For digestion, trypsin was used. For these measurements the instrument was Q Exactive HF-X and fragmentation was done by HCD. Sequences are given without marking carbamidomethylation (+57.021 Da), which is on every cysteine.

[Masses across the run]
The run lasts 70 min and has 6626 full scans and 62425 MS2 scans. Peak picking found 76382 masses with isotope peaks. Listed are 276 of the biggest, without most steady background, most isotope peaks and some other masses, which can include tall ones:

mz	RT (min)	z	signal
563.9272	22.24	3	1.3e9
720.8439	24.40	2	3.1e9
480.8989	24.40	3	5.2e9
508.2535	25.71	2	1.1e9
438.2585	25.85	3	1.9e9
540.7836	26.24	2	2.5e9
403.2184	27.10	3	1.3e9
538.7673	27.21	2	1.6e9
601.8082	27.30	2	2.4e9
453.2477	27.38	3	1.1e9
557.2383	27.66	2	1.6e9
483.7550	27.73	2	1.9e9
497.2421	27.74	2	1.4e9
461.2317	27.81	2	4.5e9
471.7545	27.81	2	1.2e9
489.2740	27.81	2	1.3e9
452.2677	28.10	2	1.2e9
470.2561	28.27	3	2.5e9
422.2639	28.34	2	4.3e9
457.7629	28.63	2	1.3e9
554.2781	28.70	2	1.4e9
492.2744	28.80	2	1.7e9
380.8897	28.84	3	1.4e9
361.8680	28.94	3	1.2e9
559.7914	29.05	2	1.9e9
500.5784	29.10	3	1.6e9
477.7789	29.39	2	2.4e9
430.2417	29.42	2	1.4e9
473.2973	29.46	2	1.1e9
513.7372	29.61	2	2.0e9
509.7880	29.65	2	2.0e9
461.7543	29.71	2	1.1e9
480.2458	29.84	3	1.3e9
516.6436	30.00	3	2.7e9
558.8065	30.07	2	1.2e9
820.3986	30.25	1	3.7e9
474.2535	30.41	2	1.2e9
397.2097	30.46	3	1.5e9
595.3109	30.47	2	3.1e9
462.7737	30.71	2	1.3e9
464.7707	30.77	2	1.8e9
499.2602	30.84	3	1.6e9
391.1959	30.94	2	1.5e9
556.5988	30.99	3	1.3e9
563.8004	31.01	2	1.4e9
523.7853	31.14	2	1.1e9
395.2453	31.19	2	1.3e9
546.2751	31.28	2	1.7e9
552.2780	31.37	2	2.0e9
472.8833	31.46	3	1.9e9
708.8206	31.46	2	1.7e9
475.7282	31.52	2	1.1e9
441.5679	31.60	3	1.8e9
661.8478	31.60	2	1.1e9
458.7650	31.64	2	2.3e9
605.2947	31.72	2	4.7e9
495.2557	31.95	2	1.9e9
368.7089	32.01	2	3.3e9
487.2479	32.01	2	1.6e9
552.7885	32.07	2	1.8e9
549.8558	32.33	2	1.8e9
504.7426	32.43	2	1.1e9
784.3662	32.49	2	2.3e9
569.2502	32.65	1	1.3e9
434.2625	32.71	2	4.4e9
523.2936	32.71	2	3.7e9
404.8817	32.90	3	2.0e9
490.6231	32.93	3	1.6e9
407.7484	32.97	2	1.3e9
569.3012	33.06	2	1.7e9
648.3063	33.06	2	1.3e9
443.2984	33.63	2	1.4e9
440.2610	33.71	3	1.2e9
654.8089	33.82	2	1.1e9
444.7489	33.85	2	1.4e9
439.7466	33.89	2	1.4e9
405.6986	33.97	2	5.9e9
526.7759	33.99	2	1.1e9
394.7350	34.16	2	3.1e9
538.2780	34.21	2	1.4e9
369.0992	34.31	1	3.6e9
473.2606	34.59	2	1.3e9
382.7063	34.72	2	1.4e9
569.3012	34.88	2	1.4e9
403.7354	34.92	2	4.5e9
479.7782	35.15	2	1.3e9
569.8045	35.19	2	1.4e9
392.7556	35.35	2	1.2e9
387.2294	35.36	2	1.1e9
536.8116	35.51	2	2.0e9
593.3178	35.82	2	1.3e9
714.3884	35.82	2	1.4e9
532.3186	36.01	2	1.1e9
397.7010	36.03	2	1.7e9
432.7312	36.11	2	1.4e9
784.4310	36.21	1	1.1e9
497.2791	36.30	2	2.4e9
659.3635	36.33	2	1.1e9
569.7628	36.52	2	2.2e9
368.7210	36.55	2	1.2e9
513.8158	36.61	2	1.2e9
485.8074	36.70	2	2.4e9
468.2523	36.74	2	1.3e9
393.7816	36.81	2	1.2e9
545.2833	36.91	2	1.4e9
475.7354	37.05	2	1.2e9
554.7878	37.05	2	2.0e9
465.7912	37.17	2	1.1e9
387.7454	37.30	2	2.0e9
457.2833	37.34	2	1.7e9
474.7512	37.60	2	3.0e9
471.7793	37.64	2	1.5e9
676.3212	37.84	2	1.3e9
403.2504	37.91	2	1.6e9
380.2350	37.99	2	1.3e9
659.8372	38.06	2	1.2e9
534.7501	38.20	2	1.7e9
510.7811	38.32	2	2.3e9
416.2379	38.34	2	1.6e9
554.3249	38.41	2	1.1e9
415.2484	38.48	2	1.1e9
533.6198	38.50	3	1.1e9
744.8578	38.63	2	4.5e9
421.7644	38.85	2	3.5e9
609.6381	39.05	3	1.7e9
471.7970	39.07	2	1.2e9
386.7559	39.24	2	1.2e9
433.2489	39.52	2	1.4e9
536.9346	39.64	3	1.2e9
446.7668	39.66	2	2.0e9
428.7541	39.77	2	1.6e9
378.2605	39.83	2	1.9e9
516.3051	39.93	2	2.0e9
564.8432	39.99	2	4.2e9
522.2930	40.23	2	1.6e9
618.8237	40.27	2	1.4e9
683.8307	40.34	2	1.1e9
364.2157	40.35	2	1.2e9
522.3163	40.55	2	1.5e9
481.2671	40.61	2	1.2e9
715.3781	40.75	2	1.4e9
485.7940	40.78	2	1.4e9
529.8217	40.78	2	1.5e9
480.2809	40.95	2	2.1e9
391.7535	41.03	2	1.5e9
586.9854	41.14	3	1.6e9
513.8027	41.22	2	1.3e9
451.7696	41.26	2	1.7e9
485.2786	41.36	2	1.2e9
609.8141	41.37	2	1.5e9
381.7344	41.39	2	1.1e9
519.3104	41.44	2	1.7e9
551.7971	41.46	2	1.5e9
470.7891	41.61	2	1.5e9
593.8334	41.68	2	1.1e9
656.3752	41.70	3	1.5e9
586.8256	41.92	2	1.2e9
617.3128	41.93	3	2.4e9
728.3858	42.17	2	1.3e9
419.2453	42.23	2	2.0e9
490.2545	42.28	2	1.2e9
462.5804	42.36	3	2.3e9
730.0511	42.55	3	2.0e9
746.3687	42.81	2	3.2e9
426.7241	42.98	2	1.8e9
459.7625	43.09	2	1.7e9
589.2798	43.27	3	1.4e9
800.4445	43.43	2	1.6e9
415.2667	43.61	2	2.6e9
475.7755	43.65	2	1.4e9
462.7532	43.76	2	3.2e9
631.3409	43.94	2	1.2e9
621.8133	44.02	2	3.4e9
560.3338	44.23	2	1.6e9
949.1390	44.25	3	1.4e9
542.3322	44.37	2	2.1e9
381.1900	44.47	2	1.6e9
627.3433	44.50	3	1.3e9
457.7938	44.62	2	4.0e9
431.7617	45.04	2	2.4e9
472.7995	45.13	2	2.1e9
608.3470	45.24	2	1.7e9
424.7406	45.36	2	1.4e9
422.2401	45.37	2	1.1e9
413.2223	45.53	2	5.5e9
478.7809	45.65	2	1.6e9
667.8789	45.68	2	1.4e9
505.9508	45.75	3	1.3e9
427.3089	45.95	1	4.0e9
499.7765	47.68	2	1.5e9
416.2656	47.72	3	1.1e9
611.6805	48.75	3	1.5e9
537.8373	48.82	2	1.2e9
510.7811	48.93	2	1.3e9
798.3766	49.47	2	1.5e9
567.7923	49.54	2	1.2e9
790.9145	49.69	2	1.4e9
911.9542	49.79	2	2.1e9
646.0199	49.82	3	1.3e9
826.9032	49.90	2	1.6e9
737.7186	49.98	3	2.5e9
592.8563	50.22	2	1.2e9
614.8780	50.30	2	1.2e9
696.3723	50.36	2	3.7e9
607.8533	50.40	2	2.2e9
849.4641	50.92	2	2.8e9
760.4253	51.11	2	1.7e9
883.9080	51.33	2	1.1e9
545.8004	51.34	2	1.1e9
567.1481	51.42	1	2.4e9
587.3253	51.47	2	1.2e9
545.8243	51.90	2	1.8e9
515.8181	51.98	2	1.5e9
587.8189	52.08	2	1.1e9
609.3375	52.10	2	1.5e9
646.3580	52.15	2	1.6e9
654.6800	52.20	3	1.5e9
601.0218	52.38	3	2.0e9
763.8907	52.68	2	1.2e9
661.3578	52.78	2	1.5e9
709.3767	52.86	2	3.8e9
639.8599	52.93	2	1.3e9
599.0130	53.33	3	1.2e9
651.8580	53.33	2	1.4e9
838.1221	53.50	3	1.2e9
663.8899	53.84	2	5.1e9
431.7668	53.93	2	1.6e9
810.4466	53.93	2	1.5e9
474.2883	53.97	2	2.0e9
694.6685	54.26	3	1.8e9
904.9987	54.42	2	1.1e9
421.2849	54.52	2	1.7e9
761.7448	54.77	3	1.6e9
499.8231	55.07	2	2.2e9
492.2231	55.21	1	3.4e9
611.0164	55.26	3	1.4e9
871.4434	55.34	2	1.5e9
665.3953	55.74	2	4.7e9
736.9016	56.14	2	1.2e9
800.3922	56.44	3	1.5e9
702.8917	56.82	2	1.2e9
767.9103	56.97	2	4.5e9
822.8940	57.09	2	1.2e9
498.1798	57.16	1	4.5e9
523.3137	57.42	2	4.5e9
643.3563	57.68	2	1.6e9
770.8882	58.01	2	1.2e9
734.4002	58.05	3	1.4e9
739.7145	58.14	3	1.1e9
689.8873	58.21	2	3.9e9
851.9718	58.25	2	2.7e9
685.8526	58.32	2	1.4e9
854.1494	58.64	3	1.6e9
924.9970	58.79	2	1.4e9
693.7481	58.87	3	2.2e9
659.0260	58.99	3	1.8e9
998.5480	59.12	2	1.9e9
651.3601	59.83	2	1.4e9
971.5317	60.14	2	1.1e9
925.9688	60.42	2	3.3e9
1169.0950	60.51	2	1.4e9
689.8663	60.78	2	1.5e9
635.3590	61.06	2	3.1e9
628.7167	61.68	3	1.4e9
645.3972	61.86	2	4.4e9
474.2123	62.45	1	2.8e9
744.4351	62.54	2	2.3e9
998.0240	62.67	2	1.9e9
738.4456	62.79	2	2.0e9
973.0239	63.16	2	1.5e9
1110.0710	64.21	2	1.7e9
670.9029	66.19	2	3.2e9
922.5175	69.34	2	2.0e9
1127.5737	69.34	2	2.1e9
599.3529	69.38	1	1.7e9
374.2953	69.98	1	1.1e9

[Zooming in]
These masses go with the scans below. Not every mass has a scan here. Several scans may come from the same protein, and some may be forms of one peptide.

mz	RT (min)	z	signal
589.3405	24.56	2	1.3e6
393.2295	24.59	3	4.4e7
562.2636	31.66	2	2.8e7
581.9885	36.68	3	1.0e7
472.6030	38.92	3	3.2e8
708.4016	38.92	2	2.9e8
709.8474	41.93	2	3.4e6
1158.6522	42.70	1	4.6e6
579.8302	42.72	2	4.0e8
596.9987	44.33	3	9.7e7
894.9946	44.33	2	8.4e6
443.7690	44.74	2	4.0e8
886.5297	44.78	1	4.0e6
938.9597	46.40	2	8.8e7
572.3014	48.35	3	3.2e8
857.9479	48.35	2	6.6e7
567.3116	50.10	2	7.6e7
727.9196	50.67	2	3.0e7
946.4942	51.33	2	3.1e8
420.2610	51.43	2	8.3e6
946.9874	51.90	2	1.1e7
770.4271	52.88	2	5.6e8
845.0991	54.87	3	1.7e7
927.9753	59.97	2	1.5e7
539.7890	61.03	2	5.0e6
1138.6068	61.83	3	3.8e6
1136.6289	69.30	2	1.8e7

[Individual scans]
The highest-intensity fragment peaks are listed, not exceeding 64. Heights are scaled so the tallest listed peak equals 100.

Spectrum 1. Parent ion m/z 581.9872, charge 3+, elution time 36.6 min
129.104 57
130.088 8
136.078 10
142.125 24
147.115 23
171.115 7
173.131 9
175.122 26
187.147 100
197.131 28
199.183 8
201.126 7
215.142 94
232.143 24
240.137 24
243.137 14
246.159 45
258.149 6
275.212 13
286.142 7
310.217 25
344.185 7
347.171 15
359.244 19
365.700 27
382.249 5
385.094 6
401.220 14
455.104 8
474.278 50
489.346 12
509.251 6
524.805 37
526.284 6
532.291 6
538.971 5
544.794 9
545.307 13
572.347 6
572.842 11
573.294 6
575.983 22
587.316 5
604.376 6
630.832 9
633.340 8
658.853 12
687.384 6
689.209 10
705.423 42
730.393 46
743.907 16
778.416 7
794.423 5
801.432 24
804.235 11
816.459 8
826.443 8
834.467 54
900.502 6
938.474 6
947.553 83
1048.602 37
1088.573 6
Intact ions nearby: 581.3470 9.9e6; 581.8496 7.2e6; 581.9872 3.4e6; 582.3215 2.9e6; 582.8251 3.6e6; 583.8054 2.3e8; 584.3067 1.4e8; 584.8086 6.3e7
Assigned peaks:
* 175.122 = y1+
* 232.143 = y2+
* 347.171 = y3+
* 532.291 = y5+
* 633.340 = y6+
* 730.393 = y7+
* 365.700 = y7++
* 801.432 = y8+
* 401.220 = y8++
* 900.502 = y9+
* 544.794 = y11++
* 658.853 = y13++
* 743.907 = y15++
* 538.971 = y16+++
* 258.149 = b2+
* 240.137 = b2-H2O+
* 826.443 = b8-H2O+
* 575.983 = parent-H2O+++
* 286.142 = GID internal
Candidate sequences:
* EKGIDISTVAPTGKN[+0.9840]GR (99%)
Source protein: Dihydrolipoamide acetyltransferase component of pyruvate dehydrogenase complex (RAK27_16750, A0AAW9K7Y3)

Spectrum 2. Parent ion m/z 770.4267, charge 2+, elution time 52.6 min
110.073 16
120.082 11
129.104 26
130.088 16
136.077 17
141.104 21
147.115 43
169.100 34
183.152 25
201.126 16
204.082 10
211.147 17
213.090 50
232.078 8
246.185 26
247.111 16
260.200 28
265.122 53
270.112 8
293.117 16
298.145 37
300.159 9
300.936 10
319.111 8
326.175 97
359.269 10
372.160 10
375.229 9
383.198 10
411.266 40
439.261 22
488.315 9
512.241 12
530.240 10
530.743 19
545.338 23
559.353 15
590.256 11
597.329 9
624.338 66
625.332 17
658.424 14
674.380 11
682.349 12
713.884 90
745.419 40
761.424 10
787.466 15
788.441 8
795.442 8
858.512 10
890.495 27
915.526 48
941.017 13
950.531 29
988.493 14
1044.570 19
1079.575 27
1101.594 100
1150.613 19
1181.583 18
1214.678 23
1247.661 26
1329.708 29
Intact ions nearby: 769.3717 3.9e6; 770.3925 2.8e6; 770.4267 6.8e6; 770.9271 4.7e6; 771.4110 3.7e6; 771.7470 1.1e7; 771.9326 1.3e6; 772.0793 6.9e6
Assigned peaks:
* 147.115 = y1+
* 246.185 = y2+
* 359.269 = y3+
* 488.315 = y4+
* 545.338 = y5+
* 674.380 = y6+
* 745.419 = y7+
* 858.512 = y8+
* 915.526 = y9+
* 1044.570 = y10+
* 1101.594 = y11+
* 1214.678 = y12+
* 1329.708 = y13+
* 713.884 = y14++
* 211.147 = b2+
* 326.175 = b3+
* 439.261 = b4+
* 625.332 = b6+
* 682.349 = b7+
* 795.442 = b8+
* 1181.583 = b12+
* 129.104 = y1-H2O+
* 130.088 = y1-NH3+
* 183.152 = a2+
* 411.266 = a4+
* 597.329 = a6+
* 761.424 = parent-H2O++
* 213.090 = PD internal
* 300.159 = IGE internal
* 383.198 = PDIG internal
* 512.241 = PDIGE internal
Candidate sequences:
* LPDIGEGIAEGEIVK (99%)
Source protein: Dihydrolipoamide acetyltransferase component of pyruvate dehydrogenase complex (RAK27_16750, A0AAW9K7Y3)

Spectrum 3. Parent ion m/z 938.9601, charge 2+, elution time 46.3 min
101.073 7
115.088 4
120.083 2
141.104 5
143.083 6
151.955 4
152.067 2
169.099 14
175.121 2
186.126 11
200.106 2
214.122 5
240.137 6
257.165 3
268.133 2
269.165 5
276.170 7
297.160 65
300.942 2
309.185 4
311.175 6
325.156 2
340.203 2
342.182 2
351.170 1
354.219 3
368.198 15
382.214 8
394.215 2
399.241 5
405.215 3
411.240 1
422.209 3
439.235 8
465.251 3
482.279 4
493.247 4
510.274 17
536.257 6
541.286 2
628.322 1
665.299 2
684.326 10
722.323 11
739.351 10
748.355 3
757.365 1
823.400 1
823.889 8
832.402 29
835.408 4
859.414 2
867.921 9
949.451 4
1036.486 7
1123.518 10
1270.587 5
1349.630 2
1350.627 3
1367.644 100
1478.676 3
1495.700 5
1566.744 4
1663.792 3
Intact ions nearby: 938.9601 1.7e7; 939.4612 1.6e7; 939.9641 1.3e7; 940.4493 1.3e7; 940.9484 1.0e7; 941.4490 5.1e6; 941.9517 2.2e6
Assigned peaks:
* 175.121 = y1+
* 276.170 = y2+
* 405.215 = y3+
* 536.257 = y4+
* 665.299 = y5+
* 722.323 = y6+
* 835.408 = y7+
* 949.451 = y8+
* 1036.486 = y9+
* 1123.518 = y10+
* 1270.587 = y11+
* 1367.644 = y12+
* 684.326 = y12++
* 1495.700 = y13+
* 748.355 = y13++
* 1566.744 = y14+
* 1663.792 = y15+
* 832.402 = y15++
* 867.921 = y16++
* 143.083 = b2+
* 214.122 = b3+
* 311.175 = b4+
* 382.214 = b5+
* 510.274 = b6+
* 1349.630 = y12-H2O+
* 1350.627 = y12-NH3+
* 1478.676 = y13-NH3+
* 739.351 = y13-H2O++
* 823.400 = y15-H2O++
* 823.889 = y15-NH3++
* 859.414 = y16-NH3++
* 493.247 = b6-NH3+
* 115.088 = a2+
* 186.126 = a3+
* 354.219 = a5+
* 482.279 = a6+
* 141.104 = AP-CO internal
* 169.099 = AP internal
* 200.106 = AQ internal
* 240.137 = AAP internal
* 297.160 = PAQ internal
* 368.198 = APAQ internal
* 394.215 = PAQP internal
* 541.286 = PAQPF internal
* 101.073 = Imm-Q
* 120.083 = Imm-F
Candidate sequences:
* AAAPAQPFSSNLGEMETR (99%)
Source protein: Dihydrolipoamide acetyltransferase component of pyruvate dehydrogenase complex (RAK27_16750, A0AAW9K7Y3)

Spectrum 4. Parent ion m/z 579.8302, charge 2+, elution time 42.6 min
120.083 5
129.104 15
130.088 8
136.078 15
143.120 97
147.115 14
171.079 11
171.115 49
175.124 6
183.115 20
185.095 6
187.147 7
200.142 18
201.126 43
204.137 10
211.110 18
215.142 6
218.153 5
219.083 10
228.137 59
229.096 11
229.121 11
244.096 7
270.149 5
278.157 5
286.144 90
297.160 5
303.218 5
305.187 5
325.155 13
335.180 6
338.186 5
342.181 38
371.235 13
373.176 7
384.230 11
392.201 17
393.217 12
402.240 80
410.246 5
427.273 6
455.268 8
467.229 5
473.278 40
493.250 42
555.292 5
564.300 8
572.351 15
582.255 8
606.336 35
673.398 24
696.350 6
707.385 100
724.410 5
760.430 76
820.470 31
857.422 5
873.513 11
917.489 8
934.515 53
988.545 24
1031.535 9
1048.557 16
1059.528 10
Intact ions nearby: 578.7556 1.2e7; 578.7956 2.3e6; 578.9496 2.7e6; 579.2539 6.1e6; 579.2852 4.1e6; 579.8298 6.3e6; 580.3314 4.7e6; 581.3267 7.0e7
Assigned peaks:
* 147.115 = y1+
* 204.137 = y2+
* 305.187 = y3+
* 402.240 = y4+
* 473.278 = y5+
* 572.351 = y6+
* 673.398 = y7+
* 760.430 = y8+
* 873.513 = y9+
* 988.545 = y10+
* 171.115 = b2+
* 286.144 = b3+
* 129.104 = y1-H2O+
* 130.088 = y1-NH3+
* 384.230 = y4-H2O+
* 455.268 = y5-H2O+
* 143.120 = a2+
* 183.115 = IS-H2O internal
* 201.126 = IS internal
* 229.121 = ID internal
* 270.149 = APT internal
Candidate sequences:
* GIDISTVAPTGK (99%)
Source protein: Dihydrolipoamide acetyltransferase component of pyruvate dehydrogenase complex (RAK27_16750, A0AAW9K7Y3)

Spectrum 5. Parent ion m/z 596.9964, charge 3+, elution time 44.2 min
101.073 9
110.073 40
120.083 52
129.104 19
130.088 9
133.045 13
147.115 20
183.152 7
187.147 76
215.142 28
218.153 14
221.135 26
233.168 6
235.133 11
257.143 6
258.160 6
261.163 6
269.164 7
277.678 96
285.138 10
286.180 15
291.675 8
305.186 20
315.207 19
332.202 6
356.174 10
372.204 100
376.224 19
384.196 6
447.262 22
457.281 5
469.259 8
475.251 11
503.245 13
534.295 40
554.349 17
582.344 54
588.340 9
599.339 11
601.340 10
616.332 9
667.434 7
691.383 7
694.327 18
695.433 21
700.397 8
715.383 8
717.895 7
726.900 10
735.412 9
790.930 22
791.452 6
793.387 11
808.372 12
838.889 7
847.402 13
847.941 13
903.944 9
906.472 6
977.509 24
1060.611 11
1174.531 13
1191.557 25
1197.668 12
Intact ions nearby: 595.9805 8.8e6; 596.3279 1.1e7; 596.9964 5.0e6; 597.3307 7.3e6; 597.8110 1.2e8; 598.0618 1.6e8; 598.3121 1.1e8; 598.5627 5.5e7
Assigned peaks:
* 147.115 = y1+
* 218.153 = y2+
* 315.207 = y3+
* 457.281 = y5+
* 601.340 = y7+
* 715.383 = y8+
* 215.142 = b2+
* 700.397 = b6+
* 129.104 = y1-H2O+
* 130.088 = y1-NH3+
* 187.147 = a2+
* 120.083 = Imm-F
Candidate sequences:
* ITKEDILNFNGSAAPAK (99%)
Source protein: Dihydrolipoamide acetyltransferase component of pyruvate dehydrogenase complex (RAK27_16750, A0AAW9K7Y3)
Probable second peptide in the scan: TRNPIIFAFHPSAQNCSAASAK (4+, m/z 597.81): b2+ 258.160, y3+ 305.186, b3+ 372.204, y4+ 376.224, y5+ 447.262, b4+ 469.259, y6+ 534.295, b5+ 582.344, y7+ 694.327, b6+ 695.433, y8+ 808.372, b9+ 1060.611, y12+ 1191.557, b10+ 1197.668

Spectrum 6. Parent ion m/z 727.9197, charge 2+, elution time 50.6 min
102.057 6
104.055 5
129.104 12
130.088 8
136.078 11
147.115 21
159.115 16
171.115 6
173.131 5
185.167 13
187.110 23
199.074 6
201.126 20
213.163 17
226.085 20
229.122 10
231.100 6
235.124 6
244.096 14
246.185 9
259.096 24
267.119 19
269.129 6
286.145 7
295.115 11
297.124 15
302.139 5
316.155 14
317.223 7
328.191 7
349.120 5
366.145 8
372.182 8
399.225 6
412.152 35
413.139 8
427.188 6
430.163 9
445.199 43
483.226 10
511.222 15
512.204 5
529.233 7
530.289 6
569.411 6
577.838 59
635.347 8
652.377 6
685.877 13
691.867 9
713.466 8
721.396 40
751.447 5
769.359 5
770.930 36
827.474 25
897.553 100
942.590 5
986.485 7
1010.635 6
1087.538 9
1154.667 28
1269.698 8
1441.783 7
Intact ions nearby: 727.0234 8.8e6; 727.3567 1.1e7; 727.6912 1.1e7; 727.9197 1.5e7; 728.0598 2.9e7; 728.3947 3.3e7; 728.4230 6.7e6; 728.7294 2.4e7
Assigned peaks:
* 147.115 = y1+
* 246.185 = y2+
* 713.466 = y7+
* 897.553 = y9+
* 1010.635 = y10+
* 187.110 = b2+
* 316.155 = b3+
* 445.199 = b4+
* 129.104 = y1-H2O+
* 130.088 = y1-NH3+
* 427.188 = b4-H2O+
* 159.115 = a2+
* 372.182 = EEI internal
* 102.057 = Imm-E
Candidate sequences:
* SVEEIPSPVTGIVK (99%)
Source protein: Dihydrolipoamide acetyltransferase component of pyruvate dehydrogenase complex (RAK27_16750, A0AAW9K7Y3)
Probable second peptide in the scan: ENADVLVATDPDADRLGIAVK (3+, m/z 728.06): b2+ 244.096, y3+ 317.223, b4+ 430.163, b5+ 529.233, y9+ 942.590, y11+ 1154.667, y12+ 1269.698, y14+ 1441.783

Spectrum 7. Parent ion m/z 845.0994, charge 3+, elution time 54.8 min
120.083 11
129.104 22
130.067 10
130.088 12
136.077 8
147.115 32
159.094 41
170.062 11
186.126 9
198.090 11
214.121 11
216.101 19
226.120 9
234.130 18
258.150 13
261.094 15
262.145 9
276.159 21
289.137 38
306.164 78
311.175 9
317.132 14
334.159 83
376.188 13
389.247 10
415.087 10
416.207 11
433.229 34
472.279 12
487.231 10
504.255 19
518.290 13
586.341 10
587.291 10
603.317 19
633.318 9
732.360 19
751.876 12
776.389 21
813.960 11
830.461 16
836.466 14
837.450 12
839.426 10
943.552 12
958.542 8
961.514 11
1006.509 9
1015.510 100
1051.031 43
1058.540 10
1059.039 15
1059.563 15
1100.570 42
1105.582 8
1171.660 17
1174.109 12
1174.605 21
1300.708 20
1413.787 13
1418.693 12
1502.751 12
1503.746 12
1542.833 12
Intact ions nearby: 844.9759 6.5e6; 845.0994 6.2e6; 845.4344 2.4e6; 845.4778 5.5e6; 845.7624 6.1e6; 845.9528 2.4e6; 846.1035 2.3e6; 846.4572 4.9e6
Assigned peaks:
* 147.115 = y1+
* 262.145 = y2+
* 376.188 = y3+
* 603.317 = y5+
* 732.360 = y6+
* 958.542 = y8+
* 1059.563 = y9+
* 1174.605 = y10+
* 1418.693 = y12+
* 1051.031 = y19++
* 1100.570 = y20++
* 1174.109 = y21++
* 334.159 = b2+
* 433.229 = b3+
* 504.255 = b4+
* 1015.510 = b18++
* 129.104 = y1-H2O+
* 130.088 = y1-NH3+
* 1006.509 = b18-H2O++
* 306.164 = a2+
* 839.426 = parent-NH3+++
* 226.120 = APG internal
* 258.150 = KE internal
* 472.279 = TIKE internal
* 120.083 = Imm-F
* 159.094 = Imm-W
Candidate sequences:
* WFVAPGDTIKEDDTLLEVQNDK (99%)
Source protein: Dihydrolipoamide acetyltransferase component of pyruvate dehydrogenase complex (RAK27_16750, A0AAW9K7Y3)

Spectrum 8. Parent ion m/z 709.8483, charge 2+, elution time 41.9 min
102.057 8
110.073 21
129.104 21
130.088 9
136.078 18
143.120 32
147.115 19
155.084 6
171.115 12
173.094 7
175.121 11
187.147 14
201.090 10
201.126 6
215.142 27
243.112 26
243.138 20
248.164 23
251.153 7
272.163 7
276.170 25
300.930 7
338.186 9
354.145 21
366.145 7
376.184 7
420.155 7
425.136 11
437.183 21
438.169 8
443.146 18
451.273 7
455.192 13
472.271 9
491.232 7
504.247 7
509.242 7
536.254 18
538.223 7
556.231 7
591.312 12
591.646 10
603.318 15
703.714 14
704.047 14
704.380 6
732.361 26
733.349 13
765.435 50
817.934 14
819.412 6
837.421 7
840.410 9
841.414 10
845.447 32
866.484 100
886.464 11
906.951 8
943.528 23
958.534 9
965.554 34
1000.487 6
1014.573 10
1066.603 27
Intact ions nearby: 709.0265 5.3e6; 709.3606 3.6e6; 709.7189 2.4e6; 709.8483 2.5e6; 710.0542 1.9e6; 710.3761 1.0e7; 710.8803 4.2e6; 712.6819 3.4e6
Compared with scan 7, this peptide measures about 1114.59 Da lighter. Recurring here: that scan's y1+, y3+, y5+, y6+ and y8+.
Assigned peaks:
* 147.115 = y1+
* 376.184 = y3+
* 504.247 = y4+
* 603.318 = y5+
* 732.361 = y6+
* 845.447 = y7+
* 958.534 = y8+
* 129.104 = y1-H2O+
* 130.088 = y1-NH3+
* 443.146 = b4-H2O+
* 556.231 = b5-H2O+
* 102.057 = a1+
Candidate sequences:
* EDDTLLEVQNDK (99%)
Source protein: Dihydrolipoamide acetyltransferase component of pyruvate dehydrogenase complex (RAK27_16750, A0AAW9K7Y3)

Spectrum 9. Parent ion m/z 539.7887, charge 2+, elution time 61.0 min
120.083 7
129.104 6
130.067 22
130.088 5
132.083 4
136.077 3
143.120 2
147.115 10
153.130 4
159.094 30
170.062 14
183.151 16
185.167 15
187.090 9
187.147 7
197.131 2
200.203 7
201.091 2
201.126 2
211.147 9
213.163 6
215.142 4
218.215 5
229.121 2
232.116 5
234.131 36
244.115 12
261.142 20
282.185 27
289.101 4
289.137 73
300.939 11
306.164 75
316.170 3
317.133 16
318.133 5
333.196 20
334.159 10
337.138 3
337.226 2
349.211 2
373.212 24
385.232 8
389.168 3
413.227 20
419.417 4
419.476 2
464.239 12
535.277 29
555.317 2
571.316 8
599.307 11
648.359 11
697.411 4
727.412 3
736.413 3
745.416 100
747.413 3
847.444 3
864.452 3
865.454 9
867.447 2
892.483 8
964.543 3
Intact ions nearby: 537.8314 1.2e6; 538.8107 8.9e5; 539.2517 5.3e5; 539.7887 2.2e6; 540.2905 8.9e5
Assigned peaks:
* 147.115 = y1+
* 333.196 = y2+
* 464.239 = y3+
* 535.277 = y4+
* 648.359 = y5+
* 745.416 = y6+
* 373.212 = y6++
* 892.483 = y7+
* 334.159 = b2+
* 129.104 = y1-H2O+
* 130.088 = y1-NH3+
* 316.170 = y2-NH3+
* 306.164 = a2+
* 183.151 = PI-CO internal
* 211.147 = PI internal
* 282.185 = PIA internal
* 318.133 = MW internal
* 389.168 = AMW internal
* 413.227 = PIAM internal
* 599.307 = PIAMW internal
* 120.083 = Imm-F
* 159.094 = Imm-W
Candidate sequences:
* WFPIAMWK (99%)
Source protein: ABC transporter permease (RAK27_07315, A0AAW9JY86)

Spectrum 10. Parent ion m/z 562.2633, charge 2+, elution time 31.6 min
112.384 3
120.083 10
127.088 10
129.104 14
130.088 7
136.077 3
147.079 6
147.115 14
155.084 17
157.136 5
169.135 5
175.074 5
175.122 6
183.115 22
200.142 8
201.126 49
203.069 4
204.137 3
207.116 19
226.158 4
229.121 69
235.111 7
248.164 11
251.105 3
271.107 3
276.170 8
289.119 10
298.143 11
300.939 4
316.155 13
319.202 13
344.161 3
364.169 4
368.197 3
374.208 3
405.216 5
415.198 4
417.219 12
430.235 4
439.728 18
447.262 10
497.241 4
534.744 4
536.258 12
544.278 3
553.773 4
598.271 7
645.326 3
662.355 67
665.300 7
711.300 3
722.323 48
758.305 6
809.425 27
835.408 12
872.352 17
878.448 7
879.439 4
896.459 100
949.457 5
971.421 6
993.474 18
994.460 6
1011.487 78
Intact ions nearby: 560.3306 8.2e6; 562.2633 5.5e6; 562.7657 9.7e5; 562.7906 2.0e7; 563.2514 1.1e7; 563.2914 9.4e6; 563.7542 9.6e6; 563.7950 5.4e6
Compared with scan 3, this peptide measures about 753.39 Da lighter. The peaks in common include that scan's y1+, y2+, y3+, y4+, y5+, y6+, y7+ and y8+.
Assigned peaks:
* 175.122 = y1+
* 276.170 = y2+
* 405.216 = y3+
* 536.258 = y4+
* 665.300 = y5+
* 722.323 = y6+
* 835.408 = y7+
* 949.457 = y8+
* 175.074 = b2+
* 289.119 = b3+
* 271.107 = b3-H2O+
* 147.079 = a2+
Candidate sequences:
* SSNLGEMETR (90%)
Source protein: Dihydrolipoamide acetyltransferase component of pyruvate dehydrogenase complex (RAK27_16750, A0AAW9K7Y3)

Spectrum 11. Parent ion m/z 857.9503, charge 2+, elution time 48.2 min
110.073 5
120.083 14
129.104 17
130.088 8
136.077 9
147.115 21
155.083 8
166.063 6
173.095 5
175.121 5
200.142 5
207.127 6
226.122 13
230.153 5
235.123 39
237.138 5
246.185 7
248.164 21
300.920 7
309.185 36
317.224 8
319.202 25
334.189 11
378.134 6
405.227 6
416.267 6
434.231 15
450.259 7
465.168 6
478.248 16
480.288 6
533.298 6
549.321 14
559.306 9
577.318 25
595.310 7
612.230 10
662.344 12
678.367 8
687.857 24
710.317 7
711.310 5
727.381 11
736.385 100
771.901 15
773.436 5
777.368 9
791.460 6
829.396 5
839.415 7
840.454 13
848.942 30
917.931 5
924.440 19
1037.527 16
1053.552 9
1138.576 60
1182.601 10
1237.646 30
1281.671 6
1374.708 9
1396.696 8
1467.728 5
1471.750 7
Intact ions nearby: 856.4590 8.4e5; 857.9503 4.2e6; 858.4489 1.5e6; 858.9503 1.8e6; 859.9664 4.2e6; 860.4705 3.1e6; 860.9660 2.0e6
Assigned peaks:
* 147.115 = y1+
* 248.164 = y2+
* 319.202 = y3+
* 434.231 = y4+
* 533.298 = y5+
* 662.344 = y6+
* 777.368 = y7+
* 924.440 = y8+
* 1037.527 = y9+
* 1138.576 = y10+
* 1237.646 = y11+
* 1374.708 = y12+
* 687.857 = y12++
* 1471.750 = y13+
* 736.385 = y13++
* 771.901 = y14++
* 173.095 = b2+
* 478.248 = b5+
* 577.318 = b6+
* 678.367 = b7+
* 1053.552 = b10+
* 1182.601 = b11+
* 1281.671 = b12+
* 1396.696 = b13+
* 1467.728 = b14+
* 129.104 = y1-H2O+
* 130.088 = y1-NH3+
* 230.153 = y2-H2O+
* 727.381 = y13-H2O++
* 155.083 = b2-H2O+
* 226.122 = b3-H2O+
* 559.306 = b6-H2O+
* 773.436 = b8-H2O+
* 549.321 = a6+
* 848.942 = parent-H2O++
* 207.127 = PH-CO internal
* 235.123 = PH internal
* 237.138 = HV internal
* 334.189 = PHV internal
* 405.227 = APHV internal
* 110.073 = Imm-H
* 120.083 = Imm-F
Candidate sequences:
* ATAPHVTLFDEVDATK (99%)
Source protein: Dihydrolipoamide acetyltransferase component of pyruvate dehydrogenase complex (RAK27_16750, A0AAW9K7Y3)

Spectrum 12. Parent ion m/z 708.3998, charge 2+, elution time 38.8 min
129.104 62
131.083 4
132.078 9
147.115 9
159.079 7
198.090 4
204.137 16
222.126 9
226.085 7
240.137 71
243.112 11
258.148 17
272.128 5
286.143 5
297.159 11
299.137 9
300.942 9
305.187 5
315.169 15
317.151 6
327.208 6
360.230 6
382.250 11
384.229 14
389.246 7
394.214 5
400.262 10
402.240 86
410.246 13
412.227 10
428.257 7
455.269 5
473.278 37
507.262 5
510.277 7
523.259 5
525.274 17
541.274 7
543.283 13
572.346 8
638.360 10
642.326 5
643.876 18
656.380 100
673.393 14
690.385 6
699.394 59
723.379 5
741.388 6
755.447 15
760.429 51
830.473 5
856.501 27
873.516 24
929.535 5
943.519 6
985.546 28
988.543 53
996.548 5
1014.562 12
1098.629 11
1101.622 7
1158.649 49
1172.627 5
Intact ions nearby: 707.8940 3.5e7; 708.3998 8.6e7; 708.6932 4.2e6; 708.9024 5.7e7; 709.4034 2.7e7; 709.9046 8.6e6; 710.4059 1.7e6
Against scan 4, the neutral mass is about 257.14 Da heavier. Recurring here: that scan's y3+, y4+, y5+, y6+, y7+, y8+, y9+ and y10+. Shifted by that mass: that scan's b2+ to 428.257 (b4+ here), b3+ to 543.283 (b5+ here).
Assigned peaks:
* 147.115 = y1+
* 204.137 = y2+
* 305.187 = y3+
* 402.240 = y4+
* 473.278 = y5+
* 572.346 = y6+
* 673.393 = y7+
* 760.429 = y8+
* 873.516 = y9+
* 988.543 = y10+
* 1101.622 = y11+
* 1158.649 = y12+
* 643.876 = y13++
* 258.148 = b2+
* 315.169 = b3+
* 428.257 = b4+
* 543.283 = b5+
* 943.519 = b9+
* 1014.562 = b10+
* 129.104 = y1-H2O+
* 384.229 = y4-H2O+
* 455.269 = y5-H2O+
* 240.137 = b2-H2O+
* 297.159 = b3-H2O+
* 410.246 = b4-H2O+
* 525.274 = b5-H2O+
* 638.360 = b6-H2O+
* 996.548 = b10-H2O+
* 400.262 = a4+
* 699.394 = parent-H2O++
* 286.143 = GID internal
Candidate sequences:
* EKGIDISTVAPTGK (99%)
Source protein: Dihydrolipoamide acetyltransferase component of pyruvate dehydrogenase complex (RAK27_16750, A0AAW9K7Y3)
Probable second peptide in the scan: GTGTLETVPGAAGGVK (2+, m/z 707.89): b2+ 159.079, b4+ 317.151, y4+ 360.230, y8+ 656.380, y9+ 755.447, y10+ 856.501, y11+ 985.546, y12+ 1098.629

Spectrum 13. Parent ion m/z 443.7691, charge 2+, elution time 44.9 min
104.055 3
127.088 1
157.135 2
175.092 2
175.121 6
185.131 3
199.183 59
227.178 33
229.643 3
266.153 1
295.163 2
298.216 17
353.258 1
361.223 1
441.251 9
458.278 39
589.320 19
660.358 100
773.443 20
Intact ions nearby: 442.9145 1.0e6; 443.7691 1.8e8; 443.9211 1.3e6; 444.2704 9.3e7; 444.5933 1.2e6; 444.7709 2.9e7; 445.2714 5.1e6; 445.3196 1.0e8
Assigned peaks:
* 175.121 = y1+
* 361.223 = y3+
* 458.278 = y4+
* 229.643 = y4++
* 589.320 = y5+
* 295.163 = y5++
* 660.358 = y6+
* 773.443 = y7+
* 227.178 = b2+
* 298.216 = b3+
* 441.251 = y4-NH3+
* 199.183 = a2+
* 157.135 = LA-CO internal
* 185.131 = LA internal
* 104.055 = Imm-M
Candidate sequences:
* ILAMPSVR (99%)
Source protein: Dihydrolipoamide acetyltransferase component of pyruvate dehydrogenase complex (RAK27_16750, A0AAW9K7Y3)

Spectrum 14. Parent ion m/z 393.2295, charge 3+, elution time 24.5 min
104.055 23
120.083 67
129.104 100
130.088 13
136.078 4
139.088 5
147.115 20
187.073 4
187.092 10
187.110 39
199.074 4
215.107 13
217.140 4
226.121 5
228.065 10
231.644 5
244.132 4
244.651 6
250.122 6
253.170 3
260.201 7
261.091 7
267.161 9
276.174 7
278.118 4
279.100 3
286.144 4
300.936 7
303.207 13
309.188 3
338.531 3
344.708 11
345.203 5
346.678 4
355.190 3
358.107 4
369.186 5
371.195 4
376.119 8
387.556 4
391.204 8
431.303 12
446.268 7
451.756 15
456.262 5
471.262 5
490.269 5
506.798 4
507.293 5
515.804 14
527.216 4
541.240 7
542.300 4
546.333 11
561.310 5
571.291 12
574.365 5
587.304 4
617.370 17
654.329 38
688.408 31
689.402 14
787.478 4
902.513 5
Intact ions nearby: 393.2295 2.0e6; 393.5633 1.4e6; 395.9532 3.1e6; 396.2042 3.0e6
Assigned peaks:
* 147.115 = y1+
* 303.207 = y3+
* 431.303 = y4+
* 546.333 = y5+
* 617.370 = y6+
* 309.188 = y6++
* 688.408 = y7+
* 344.708 = y7++
* 787.478 = y8+
* 902.513 = y9+
* 451.756 = y9++
* 515.804 = y10++
* 276.174 = b2+
* 391.204 = b3+
* 490.269 = b4+
* 561.310 = b5+
* 129.104 = y1-H2O+
* 130.088 = y1-NH3+
* 506.798 = y10-H2O++
* 507.293 = y10-NH3++
* 387.556 = parent-NH3+++
* 286.144 = DVA internal
* 120.083 = Imm-F
Candidate sequences:
* FKDVAADKGVK (99%)
Source protein: Dihydrolipoamide acetyltransferase component of pyruvate dehydrogenase complex (RAK27_16750, A0AAW9K7Y3)

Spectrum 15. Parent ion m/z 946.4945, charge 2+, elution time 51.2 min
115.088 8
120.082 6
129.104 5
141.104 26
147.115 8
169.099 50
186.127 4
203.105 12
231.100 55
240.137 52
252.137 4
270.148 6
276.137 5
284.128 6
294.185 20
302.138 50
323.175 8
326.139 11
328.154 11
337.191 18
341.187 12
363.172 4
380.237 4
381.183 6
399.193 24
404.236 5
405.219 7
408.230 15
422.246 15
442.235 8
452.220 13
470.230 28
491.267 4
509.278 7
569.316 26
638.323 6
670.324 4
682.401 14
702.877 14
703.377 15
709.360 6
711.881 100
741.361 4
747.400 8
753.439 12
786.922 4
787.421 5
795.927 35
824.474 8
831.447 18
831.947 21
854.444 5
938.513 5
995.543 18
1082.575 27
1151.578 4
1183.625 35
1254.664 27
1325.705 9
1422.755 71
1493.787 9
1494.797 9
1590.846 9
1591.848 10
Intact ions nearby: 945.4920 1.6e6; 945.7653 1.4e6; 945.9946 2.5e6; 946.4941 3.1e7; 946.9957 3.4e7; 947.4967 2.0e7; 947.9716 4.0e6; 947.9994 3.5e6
Assigned peaks:
* 147.115 = y1+
* 294.185 = y2+
* 422.246 = y3+
* 569.316 = y4+
* 682.401 = y5+
* 753.439 = y6+
* 824.474 = y7+
* 938.513 = y8+
* 995.543 = y9+
* 1082.575 = y10+
* 1183.625 = y11+
* 1254.664 = y12+
* 1325.705 = y13+
* 1422.755 = y14+
* 711.881 = y14++
* 1493.787 = y15+
* 747.400 = y15++
* 1590.846 = y16+
* 795.927 = y16++
* 831.447 = y17++
* 231.100 = b2+
* 302.138 = b3+
* 399.193 = b4+
* 470.230 = b5+
* 638.323 = b7+
* 709.360 = b8+
* 129.104 = y1-H2O+
* 404.236 = y3-H2O+
* 405.219 = y3-NH3+
* 702.877 = y14-H2O++
* 786.922 = y16-H2O++
* 787.421 = y16-NH3++
* 284.128 = b3-H2O+
* 381.183 = b4-H2O+
* 452.220 = b5-H2O+
* 203.105 = a2+
* 442.235 = a5+
* 141.104 = AP-CO internal
* 169.099 = AP internal
* 240.137 = APA internal
* 276.137 = FQ internal
* 337.191 = APAP internal
* 341.187 = PAAT internal
* 408.230 = PAPAA internal
* 509.278 = PAPAAT internal
* 120.082 = Imm-F
* 703.377 = y14-H2O++ M+1
* 831.947 = y17++ M+1
* 1494.797 = y15+ M+1
* 1591.848 = y16+ M+1
Candidate sequences:
* TEAPAPAATSGNAALFQFK (99%)
Source protein: Dihydrolipoamide acetyltransferase component of pyruvate dehydrogenase complex (RAK27_16750, A0AAW9K7Y3)

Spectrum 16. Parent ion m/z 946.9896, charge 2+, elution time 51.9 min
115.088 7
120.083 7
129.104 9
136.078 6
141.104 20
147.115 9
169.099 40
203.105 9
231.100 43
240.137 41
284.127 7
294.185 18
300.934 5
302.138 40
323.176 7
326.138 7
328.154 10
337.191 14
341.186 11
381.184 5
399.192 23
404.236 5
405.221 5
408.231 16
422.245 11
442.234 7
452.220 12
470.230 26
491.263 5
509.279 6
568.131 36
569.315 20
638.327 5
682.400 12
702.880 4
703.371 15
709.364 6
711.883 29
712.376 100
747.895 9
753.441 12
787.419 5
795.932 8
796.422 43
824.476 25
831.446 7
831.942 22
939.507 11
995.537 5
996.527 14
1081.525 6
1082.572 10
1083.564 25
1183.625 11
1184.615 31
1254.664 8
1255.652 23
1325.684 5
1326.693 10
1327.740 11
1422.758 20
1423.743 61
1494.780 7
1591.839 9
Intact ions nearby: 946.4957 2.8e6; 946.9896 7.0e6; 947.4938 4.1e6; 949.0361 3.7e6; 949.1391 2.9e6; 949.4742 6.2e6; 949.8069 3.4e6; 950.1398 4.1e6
Compared with scan 15, the neutral mass is about 0.99 Da heavier. The peaks in common include that scan's b8+, y1+, y2+, y3+, y4+, y5+, y6+ and y7+. Moved by the same mass: that scan's y8+ to 939.507, y9+ to 996.527, y10+ to 1083.564, y11+ to 1184.615, y12+ to 1255.652.
Assigned peaks:
* 147.115 = y1+
* 294.185 = y2+
* 422.245 = y3+
* 569.315 = y4+
* 682.400 = y5+
* 753.441 = y6+
* 824.476 = y7+
* 939.507 = y8+
* 996.527 = y9+
* 1083.564 = y10+
* 1184.615 = y11+
* 1255.652 = y12+
* 1326.693 = y13+
* 1423.743 = y14+
* 712.376 = y14++
* 1494.780 = y15+
* 747.895 = y15++
* 1591.839 = y16+
* 796.422 = y16++
* 831.942 = y17++
* 231.100 = b2+
* 302.138 = b3+
* 399.192 = b4+
* 470.230 = b5+
* 638.327 = b7+
* 709.364 = b8+
* 129.104 = y1-H2O+
* 404.236 = y3-H2O+
* 405.221 = y3-NH3+
* 703.371 = y14-H2O++
* 787.419 = y16-H2O++
* 284.127 = b3-H2O+
* 381.184 = b4-H2O+
* 452.220 = b5-H2O+
* 203.105 = a2+
* 442.234 = a5+
* 141.104 = AP-CO internal
* 169.099 = AP internal
* 240.137 = APA internal
* 337.191 = APAP internal
* 341.186 = PAAT internal
* 408.231 = PAPAA internal
* 509.279 = PAPAAT internal
* 120.083 = Imm-F
Candidate sequences:
* TEAPAPAATSGN[+0.9840]AALFQFK (99%)
Source protein: Dihydrolipoamide acetyltransferase component of pyruvate dehydrogenase complex (RAK27_16750, A0AAW9K7Y3)

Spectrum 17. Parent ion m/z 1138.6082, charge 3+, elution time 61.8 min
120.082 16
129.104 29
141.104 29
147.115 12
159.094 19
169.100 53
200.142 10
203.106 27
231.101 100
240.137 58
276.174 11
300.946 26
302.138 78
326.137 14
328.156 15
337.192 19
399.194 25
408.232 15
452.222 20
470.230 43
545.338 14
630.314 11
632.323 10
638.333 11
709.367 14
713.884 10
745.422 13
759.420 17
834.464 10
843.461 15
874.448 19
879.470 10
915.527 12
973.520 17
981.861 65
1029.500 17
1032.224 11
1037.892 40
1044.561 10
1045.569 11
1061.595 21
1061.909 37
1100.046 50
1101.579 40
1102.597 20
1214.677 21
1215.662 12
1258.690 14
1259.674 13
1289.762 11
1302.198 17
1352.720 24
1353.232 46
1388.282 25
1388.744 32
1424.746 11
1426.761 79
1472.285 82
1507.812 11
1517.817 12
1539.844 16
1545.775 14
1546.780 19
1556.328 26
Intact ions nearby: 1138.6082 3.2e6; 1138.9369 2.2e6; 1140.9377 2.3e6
Assigned peaks:
* 147.115 = y1+
* 545.338 = y5+
* 745.422 = y7+
* 915.527 = y9+
* 1044.561 = y10+
* 1101.579 = y11+
* 1214.677 = y12+
* 1426.761 = y14+
* 713.884 = y14++
* 1539.844 = y15+
* 834.464 = y16++
* 1045.569 = y19++
* 1258.690 = y24++
* 1302.198 = y25++
* 1352.720 = y26++
* 1472.285 = y29++
* 1507.812 = y30++
* 1556.328 = y31++
* 1037.892 = y31+++
* 231.101 = b2+
* 302.138 = b3+
* 399.194 = b4+
* 470.230 = b5+
* 638.333 = b7+
* 709.367 = b8+
* 1100.046 = b22++
* 129.104 = y1-H2O+
* 452.222 = b5-H2O+
* 203.106 = a2+
* 141.104 = AP-CO internal
* 169.100 = AP internal
* 240.137 = APA internal
* 276.174 = FK internal
* 337.192 = APAP internal
* 408.232 = PAPAA internal
* 120.082 = Imm-F
* 1353.232 = y26++ M+1
Candidate sequences:
* TEAPAPAATSGNAALFQFKLPDIGEGIAEGEIVK as its M+1 isotope (99%)
Source protein: Dihydrolipoamide acetyltransferase component of pyruvate dehydrogenase complex (RAK27_16750, A0AAW9K7Y3)

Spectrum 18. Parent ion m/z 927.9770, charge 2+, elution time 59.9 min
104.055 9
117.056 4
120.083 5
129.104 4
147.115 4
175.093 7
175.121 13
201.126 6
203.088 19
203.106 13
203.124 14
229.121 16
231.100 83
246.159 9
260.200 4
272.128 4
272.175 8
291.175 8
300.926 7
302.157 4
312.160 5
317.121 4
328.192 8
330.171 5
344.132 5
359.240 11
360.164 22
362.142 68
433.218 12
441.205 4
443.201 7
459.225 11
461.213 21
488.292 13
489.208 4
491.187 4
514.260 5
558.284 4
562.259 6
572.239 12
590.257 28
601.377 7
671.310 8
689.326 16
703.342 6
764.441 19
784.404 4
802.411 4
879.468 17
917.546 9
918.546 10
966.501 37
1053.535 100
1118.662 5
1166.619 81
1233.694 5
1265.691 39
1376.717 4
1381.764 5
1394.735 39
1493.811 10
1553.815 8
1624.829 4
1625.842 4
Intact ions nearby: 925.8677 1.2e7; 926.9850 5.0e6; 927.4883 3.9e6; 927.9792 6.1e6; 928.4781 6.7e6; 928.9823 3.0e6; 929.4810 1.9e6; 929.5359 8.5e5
Assigned peaks:
* 175.121 = y1+
* 246.159 = y2+
* 488.292 = y4+
* 601.377 = y5+
* 764.441 = y6+
* 879.468 = y7+
* 966.501 = y8+
* 1053.535 = y9+
* 1166.619 = y10+
* 1265.691 = y11+
* 1394.735 = y12+
* 1493.811 = y13+
* 231.100 = b2+
* 362.142 = b3+
* 461.213 = b4+
* 590.257 = b5+
* 689.326 = b6+
* 802.411 = b7+
* 1376.717 = y12-H2O+
* 344.132 = b3-H2O+
* 443.201 = b4-H2O+
* 671.310 = b6-H2O+
* 784.404 = b7-H2O+
* 203.106 = a2+
* 433.218 = a4+
* 562.259 = a5+
* 201.126 = LS internal
* 229.121 = VE internal
* 328.192 = VEV internal
* 360.164 = EMV internal
* 489.208 = EMVE internal
* 104.055 = Imm-M
Candidate sequences:
* TEMVEVLSSDYIELAR (99%)
Source protein: ABC transporter permease (RAK27_07315, A0AAW9JY86)

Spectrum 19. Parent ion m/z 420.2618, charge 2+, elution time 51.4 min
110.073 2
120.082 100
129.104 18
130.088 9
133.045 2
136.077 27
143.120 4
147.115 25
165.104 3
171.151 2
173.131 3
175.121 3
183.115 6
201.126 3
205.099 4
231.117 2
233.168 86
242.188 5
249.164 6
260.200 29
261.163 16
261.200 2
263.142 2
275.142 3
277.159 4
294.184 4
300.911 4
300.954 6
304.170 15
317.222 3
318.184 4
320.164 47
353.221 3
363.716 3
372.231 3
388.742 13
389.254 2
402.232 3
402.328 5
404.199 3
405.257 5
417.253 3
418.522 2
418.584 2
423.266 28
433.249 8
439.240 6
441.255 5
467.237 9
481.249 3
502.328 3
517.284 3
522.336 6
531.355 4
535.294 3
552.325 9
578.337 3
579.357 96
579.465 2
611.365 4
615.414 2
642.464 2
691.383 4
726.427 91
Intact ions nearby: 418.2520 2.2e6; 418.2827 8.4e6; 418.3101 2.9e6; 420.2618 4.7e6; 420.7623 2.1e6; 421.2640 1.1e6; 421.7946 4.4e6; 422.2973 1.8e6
Assigned peaks:
* 147.115 = y1+
* 260.200 = y2+
* 423.266 = y3+
* 522.336 = y4+
* 579.357 = y5+
* 726.427 = y6+
* 363.716 = y6++
* 261.163 = b2+
* 318.184 = b3+
* 417.253 = b4+
* 129.104 = y1-H2O+
* 130.088 = y1-NH3+
* 242.188 = y2-H2O+
* 405.257 = y3-H2O+
* 233.168 = a2+
* 205.099 = FG internal
* 249.164 = YL-CO internal
* 263.142 = VY internal
* 277.159 = YL internal
* 304.170 = FGV internal
* 320.164 = GVY internal
* 433.249 = GVYL internal
* 467.237 = FGVY internal
* 120.082 = Imm-F
* 136.077 = Imm-Y
Candidate sequences:
* IFGVYLK (99%)
Source protein: ABC transporter permease (RAK27_07315, A0AAW9JY86)

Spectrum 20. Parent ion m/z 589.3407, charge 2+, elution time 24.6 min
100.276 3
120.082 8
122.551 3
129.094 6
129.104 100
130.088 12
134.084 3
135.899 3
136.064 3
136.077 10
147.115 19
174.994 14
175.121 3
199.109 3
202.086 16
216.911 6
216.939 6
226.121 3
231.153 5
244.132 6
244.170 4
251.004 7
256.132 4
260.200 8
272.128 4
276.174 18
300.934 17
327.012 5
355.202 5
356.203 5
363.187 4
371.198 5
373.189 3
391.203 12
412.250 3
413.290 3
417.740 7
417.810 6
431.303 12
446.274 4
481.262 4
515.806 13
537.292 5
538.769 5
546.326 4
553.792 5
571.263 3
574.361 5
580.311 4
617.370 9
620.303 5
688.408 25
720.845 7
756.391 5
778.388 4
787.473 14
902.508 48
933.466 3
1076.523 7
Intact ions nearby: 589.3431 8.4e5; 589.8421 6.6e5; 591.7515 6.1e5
The same neutral mass as scan 14, at another charge and at about the same time. Recurring here: scan 14's b3+, y1+, y4+, y6+, y7+, y8+, y9+ and y10++.
Assigned peaks:
* 147.115 = y1+
* 431.303 = y4+
* 617.370 = y6+
* 688.408 = y7+
* 787.473 = y8+
* 902.508 = y9+
* 515.806 = y10++
* 276.174 = b2+
* 391.203 = b3+
* 129.104 = y1-H2O+
* 130.088 = y1-NH3+
* 413.290 = y4-H2O+
* 373.189 = b3-H2O+
* 120.082 = Imm-F
Candidate sequences:
* FKDVAADKGVK (99%)
Source protein: Dihydrolipoamide acetyltransferase component of pyruvate dehydrogenase complex (RAK27_16750, A0AAW9K7Y3)

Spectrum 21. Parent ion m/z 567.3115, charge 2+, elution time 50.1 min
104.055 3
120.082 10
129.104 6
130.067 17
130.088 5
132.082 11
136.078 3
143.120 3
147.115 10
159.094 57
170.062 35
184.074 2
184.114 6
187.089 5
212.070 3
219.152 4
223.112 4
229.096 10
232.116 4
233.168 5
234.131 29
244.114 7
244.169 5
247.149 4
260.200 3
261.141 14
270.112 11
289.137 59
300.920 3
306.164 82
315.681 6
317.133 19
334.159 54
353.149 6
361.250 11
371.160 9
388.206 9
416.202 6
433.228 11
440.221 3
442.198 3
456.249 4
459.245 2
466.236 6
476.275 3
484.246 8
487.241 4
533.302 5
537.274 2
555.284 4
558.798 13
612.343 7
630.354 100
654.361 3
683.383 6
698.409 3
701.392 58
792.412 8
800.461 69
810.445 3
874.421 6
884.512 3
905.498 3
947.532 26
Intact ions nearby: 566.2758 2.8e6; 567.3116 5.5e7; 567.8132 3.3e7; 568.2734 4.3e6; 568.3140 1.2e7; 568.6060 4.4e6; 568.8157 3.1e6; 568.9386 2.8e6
Against scan 7, this peptide measures about 1399.67 Da lighter. Recurring here: that scan's b2+, b3+ and y1+.
Assigned peaks:
* 147.115 = y1+
* 260.200 = y2+
* 361.250 = y3+
* 476.275 = y4+
* 533.302 = y5+
* 630.354 = y6+
* 315.681 = y6++
* 701.392 = y7+
* 800.461 = y8+
* 947.532 = y9+
* 334.159 = b2+
* 433.228 = b3+
* 874.421 = b8+
* 129.104 = y1-H2O+
* 130.088 = y1-NH3+
* 612.343 = y6-H2O+
* 683.383 = y7-H2O+
* 306.164 = a2+
* 558.798 = parent-NH3++
* 219.152 = FV-CO internal
* 247.149 = FV internal
* 270.112 = PGD internal
* 371.160 = PGDT internal
* 484.246 = PGDTI internal
* 120.082 = Imm-F
* 159.094 = Imm-W
Candidate sequences:
* WFVAPGDTIK (99%)
Source protein: Dihydrolipoamide acetyltransferase component of pyruvate dehydrogenase complex (RAK27_16750, A0AAW9K7Y3)

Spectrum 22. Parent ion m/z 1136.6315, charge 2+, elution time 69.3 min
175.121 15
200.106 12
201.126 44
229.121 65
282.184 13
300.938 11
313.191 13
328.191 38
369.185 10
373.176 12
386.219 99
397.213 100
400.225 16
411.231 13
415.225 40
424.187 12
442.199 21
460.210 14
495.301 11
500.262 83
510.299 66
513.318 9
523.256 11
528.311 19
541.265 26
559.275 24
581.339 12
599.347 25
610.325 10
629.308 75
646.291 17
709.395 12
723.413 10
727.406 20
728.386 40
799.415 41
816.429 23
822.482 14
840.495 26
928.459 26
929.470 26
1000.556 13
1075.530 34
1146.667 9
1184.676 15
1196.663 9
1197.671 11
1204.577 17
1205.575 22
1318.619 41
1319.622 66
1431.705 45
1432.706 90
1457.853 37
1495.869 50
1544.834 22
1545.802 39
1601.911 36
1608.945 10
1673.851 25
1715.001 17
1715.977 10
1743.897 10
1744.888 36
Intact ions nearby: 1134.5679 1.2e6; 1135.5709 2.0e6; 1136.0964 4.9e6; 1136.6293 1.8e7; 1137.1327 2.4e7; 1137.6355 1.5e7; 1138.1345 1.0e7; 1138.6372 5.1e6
Assigned peaks:
* 175.121 = y1+
* 816.429 = y8+
* 1000.556 = y10+
* 1184.676 = y12+
* 1495.869 = y15+
* 1608.945 = y16+
* 646.291 = b7-H2O+
Candidate sequences:
* DGFASSVLPTIALAISPLADSAR (90%)
Source protein: ABC transporter permease (RAK27_07315, A0AAW9JY86)

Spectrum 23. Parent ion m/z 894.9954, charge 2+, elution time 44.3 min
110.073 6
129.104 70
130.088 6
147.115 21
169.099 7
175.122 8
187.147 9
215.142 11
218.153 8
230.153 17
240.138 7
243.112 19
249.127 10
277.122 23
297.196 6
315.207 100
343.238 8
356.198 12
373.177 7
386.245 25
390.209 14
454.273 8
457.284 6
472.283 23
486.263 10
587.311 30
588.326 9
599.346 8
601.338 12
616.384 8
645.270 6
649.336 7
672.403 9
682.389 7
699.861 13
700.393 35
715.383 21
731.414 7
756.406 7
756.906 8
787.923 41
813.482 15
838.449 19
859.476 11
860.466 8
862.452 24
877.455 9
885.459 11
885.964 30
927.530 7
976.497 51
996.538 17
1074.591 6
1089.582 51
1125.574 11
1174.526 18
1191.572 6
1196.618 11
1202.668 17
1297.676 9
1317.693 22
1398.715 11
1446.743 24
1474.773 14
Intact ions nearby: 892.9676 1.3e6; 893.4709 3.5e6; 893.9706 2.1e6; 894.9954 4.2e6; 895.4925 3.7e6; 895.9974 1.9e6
Same neutral mass as scan 5, at another charge and at about the same time. The peaks in common include scan 5's b2+, b6+, y1+, y2+, y3+, y5+, y7+ and y8+.
Assigned peaks:
* 147.115 = y1+
* 218.153 = y2+
* 315.207 = y3+
* 386.245 = y4+
* 457.284 = y5+
* 601.338 = y7+
* 715.383 = y8+
* 862.452 = y9+
* 976.497 = y10+
* 1089.582 = y11+
* 1202.668 = y12+
* 1317.693 = y13+
* 1446.743 = y14+
* 787.923 = y15++
* 838.449 = y16++
* 215.142 = b2+
* 343.238 = b3+
* 472.283 = b4+
* 587.311 = b5+
* 700.393 = b6+
* 813.482 = b7+
* 927.530 = b8+
* 1074.591 = b9+
* 1474.773 = b14+
* 129.104 = y1-H2O+
* 130.088 = y1-NH3+
* 297.196 = y3-H2O+
* 454.273 = b4-H2O+
* 682.389 = b6-H2O+
* 187.147 = a2+
* 672.403 = a6+
* 169.099 = AP internal
* 230.153 = TK internal
* 240.138 = AAP internal
* 373.177 = KED internal
* 486.263 = KEDI internal
Candidate sequences:
* ITKEDILNFNGSAAPAK (90%)
Source protein: Dihydrolipoamide acetyltransferase component of pyruvate dehydrogenase complex (RAK27_16750, A0AAW9K7Y3)
Probable second peptide in the scan: EFITTAEHQDLLTNR (2+, m/z 894.46): y1+ 175.122, b2+ 277.122, b3+ 390.209, y5+ 616.384, y6+ 731.414, y7+ 859.476, y8+ 996.538, y9+ 1125.574, y10+ 1196.618, b12+ 1398.715

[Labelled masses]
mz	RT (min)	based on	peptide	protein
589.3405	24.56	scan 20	FKDVAADKGVK	Dihydrolipoamide acetyltransferase component of pyruvate dehydrogenase complex (A0AAW9K7Y3)
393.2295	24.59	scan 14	FKDVAADKGVK	Dihydrolipoamide acetyltransferase component of pyruvate dehydrogenase complex (A0AAW9K7Y3)
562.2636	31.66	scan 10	SSNLGEMETR	Dihydrolipoamide acetyltransferase component of pyruvate dehydrogenase complex (A0AAW9K7Y3)
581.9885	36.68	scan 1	EKGIDISTVAPTGKN[+0.9840]GR	Dihydrolipoamide acetyltransferase component of pyruvate dehydrogenase complex (A0AAW9K7Y3)
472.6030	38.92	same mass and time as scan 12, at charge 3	EKGIDISTVAPTGK	Dihydrolipoamide acetyltransferase component of pyruvate dehydrogenase complex (A0AAW9K7Y3)
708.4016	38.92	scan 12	EKGIDISTVAPTGK	Dihydrolipoamide acetyltransferase component of pyruvate dehydrogenase complex (A0AAW9K7Y3)
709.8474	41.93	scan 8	EDDTLLEVQNDK	Dihydrolipoamide acetyltransferase component of pyruvate dehydrogenase complex (A0AAW9K7Y3)
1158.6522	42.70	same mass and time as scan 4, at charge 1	GIDISTVAPTGK	Dihydrolipoamide acetyltransferase component of pyruvate dehydrogenase complex (A0AAW9K7Y3)
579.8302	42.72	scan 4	GIDISTVAPTGK	Dihydrolipoamide acetyltransferase component of pyruvate dehydrogenase complex (A0AAW9K7Y3)
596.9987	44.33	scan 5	ITKEDILNFNGSAAPAK	Dihydrolipoamide acetyltransferase component of pyruvate dehydrogenase complex (A0AAW9K7Y3)
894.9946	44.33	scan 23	ITKEDILNFNGSAAPAK	Dihydrolipoamide acetyltransferase component of pyruvate dehydrogenase complex (A0AAW9K7Y3)
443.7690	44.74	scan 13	ILAMPSVR	Dihydrolipoamide acetyltransferase component of pyruvate dehydrogenase complex (A0AAW9K7Y3)
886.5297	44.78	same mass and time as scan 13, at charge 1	ILAMPSVR	Dihydrolipoamide acetyltransferase component of pyruvate dehydrogenase complex (A0AAW9K7Y3)
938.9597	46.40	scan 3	AAAPAQPFSSNLGEMETR	Dihydrolipoamide acetyltransferase component of pyruvate dehydrogenase complex (A0AAW9K7Y3)
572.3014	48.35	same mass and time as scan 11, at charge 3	ATAPHVTLFDEVDATK	Dihydrolipoamide acetyltransferase component of pyruvate dehydrogenase complex (A0AAW9K7Y3)
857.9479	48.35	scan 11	ATAPHVTLFDEVDATK	Dihydrolipoamide acetyltransferase component of pyruvate dehydrogenase complex (A0AAW9K7Y3)
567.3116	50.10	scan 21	WFVAPGDTIK	Dihydrolipoamide acetyltransferase component of pyruvate dehydrogenase complex (A0AAW9K7Y3)
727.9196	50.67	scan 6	SVEEIPSPVTGIVK	Dihydrolipoamide acetyltransferase component of pyruvate dehydrogenase complex (A0AAW9K7Y3)
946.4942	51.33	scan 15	TEAPAPAATSGNAALFQFK	Dihydrolipoamide acetyltransferase component of pyruvate dehydrogenase complex (A0AAW9K7Y3)
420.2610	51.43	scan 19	IFGVYLK	ABC transporter permease (A0AAW9JY86)
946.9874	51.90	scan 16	TEAPAPAATSGN[+0.9840]AALFQFK	Dihydrolipoamide acetyltransferase component of pyruvate dehydrogenase complex (A0AAW9K7Y3)
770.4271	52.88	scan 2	LPDIGEGIAEGEIVK	Dihydrolipoamide acetyltransferase component of pyruvate dehydrogenase complex (A0AAW9K7Y3)
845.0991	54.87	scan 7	WFVAPGDTIKEDDTLLEVQNDK	Dihydrolipoamide acetyltransferase component of pyruvate dehydrogenase complex (A0AAW9K7Y3)
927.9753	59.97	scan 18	TEMVEVLSSDYIELAR	ABC transporter permease (A0AAW9JY86)
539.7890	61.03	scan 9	WFPIAMWK	ABC transporter permease (A0AAW9JY86)
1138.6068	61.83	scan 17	TEAPAPAATSGNAALFQFKLPDIGEGIAEGEIVK as its M+1 isotope	Dihydrolipoamide acetyltransferase component of pyruvate dehydrogenase complex (A0AAW9K7Y3)
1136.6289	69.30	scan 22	DGFASSVLPTIALAISPLADSAR	ABC transporter permease (A0AAW9JY86)

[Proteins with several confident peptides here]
- Scans 1, 2, 3, 4, 5, 6, 7, 8, 10, 11, 12, 13, 14, 15, 16, 17, 20, 21 and 23: 16 peptides of Dihydrolipoamide acetyltransferase component of pyruvate dehydrogenase complex (RAK27_16750, A0AAW9K7Y3). These scans cover residues 32-43, 94-163, 232-239, 244-277, 296-313, 332-347 and 355-365 of its 542 residues.
- Scans 9, 18, 19 and 22: 4 peptides of ABC transporter permease (RAK27_07315, A0AAW9JY86). These scans cover residues 156-193 and 197-212 of its 313 residues.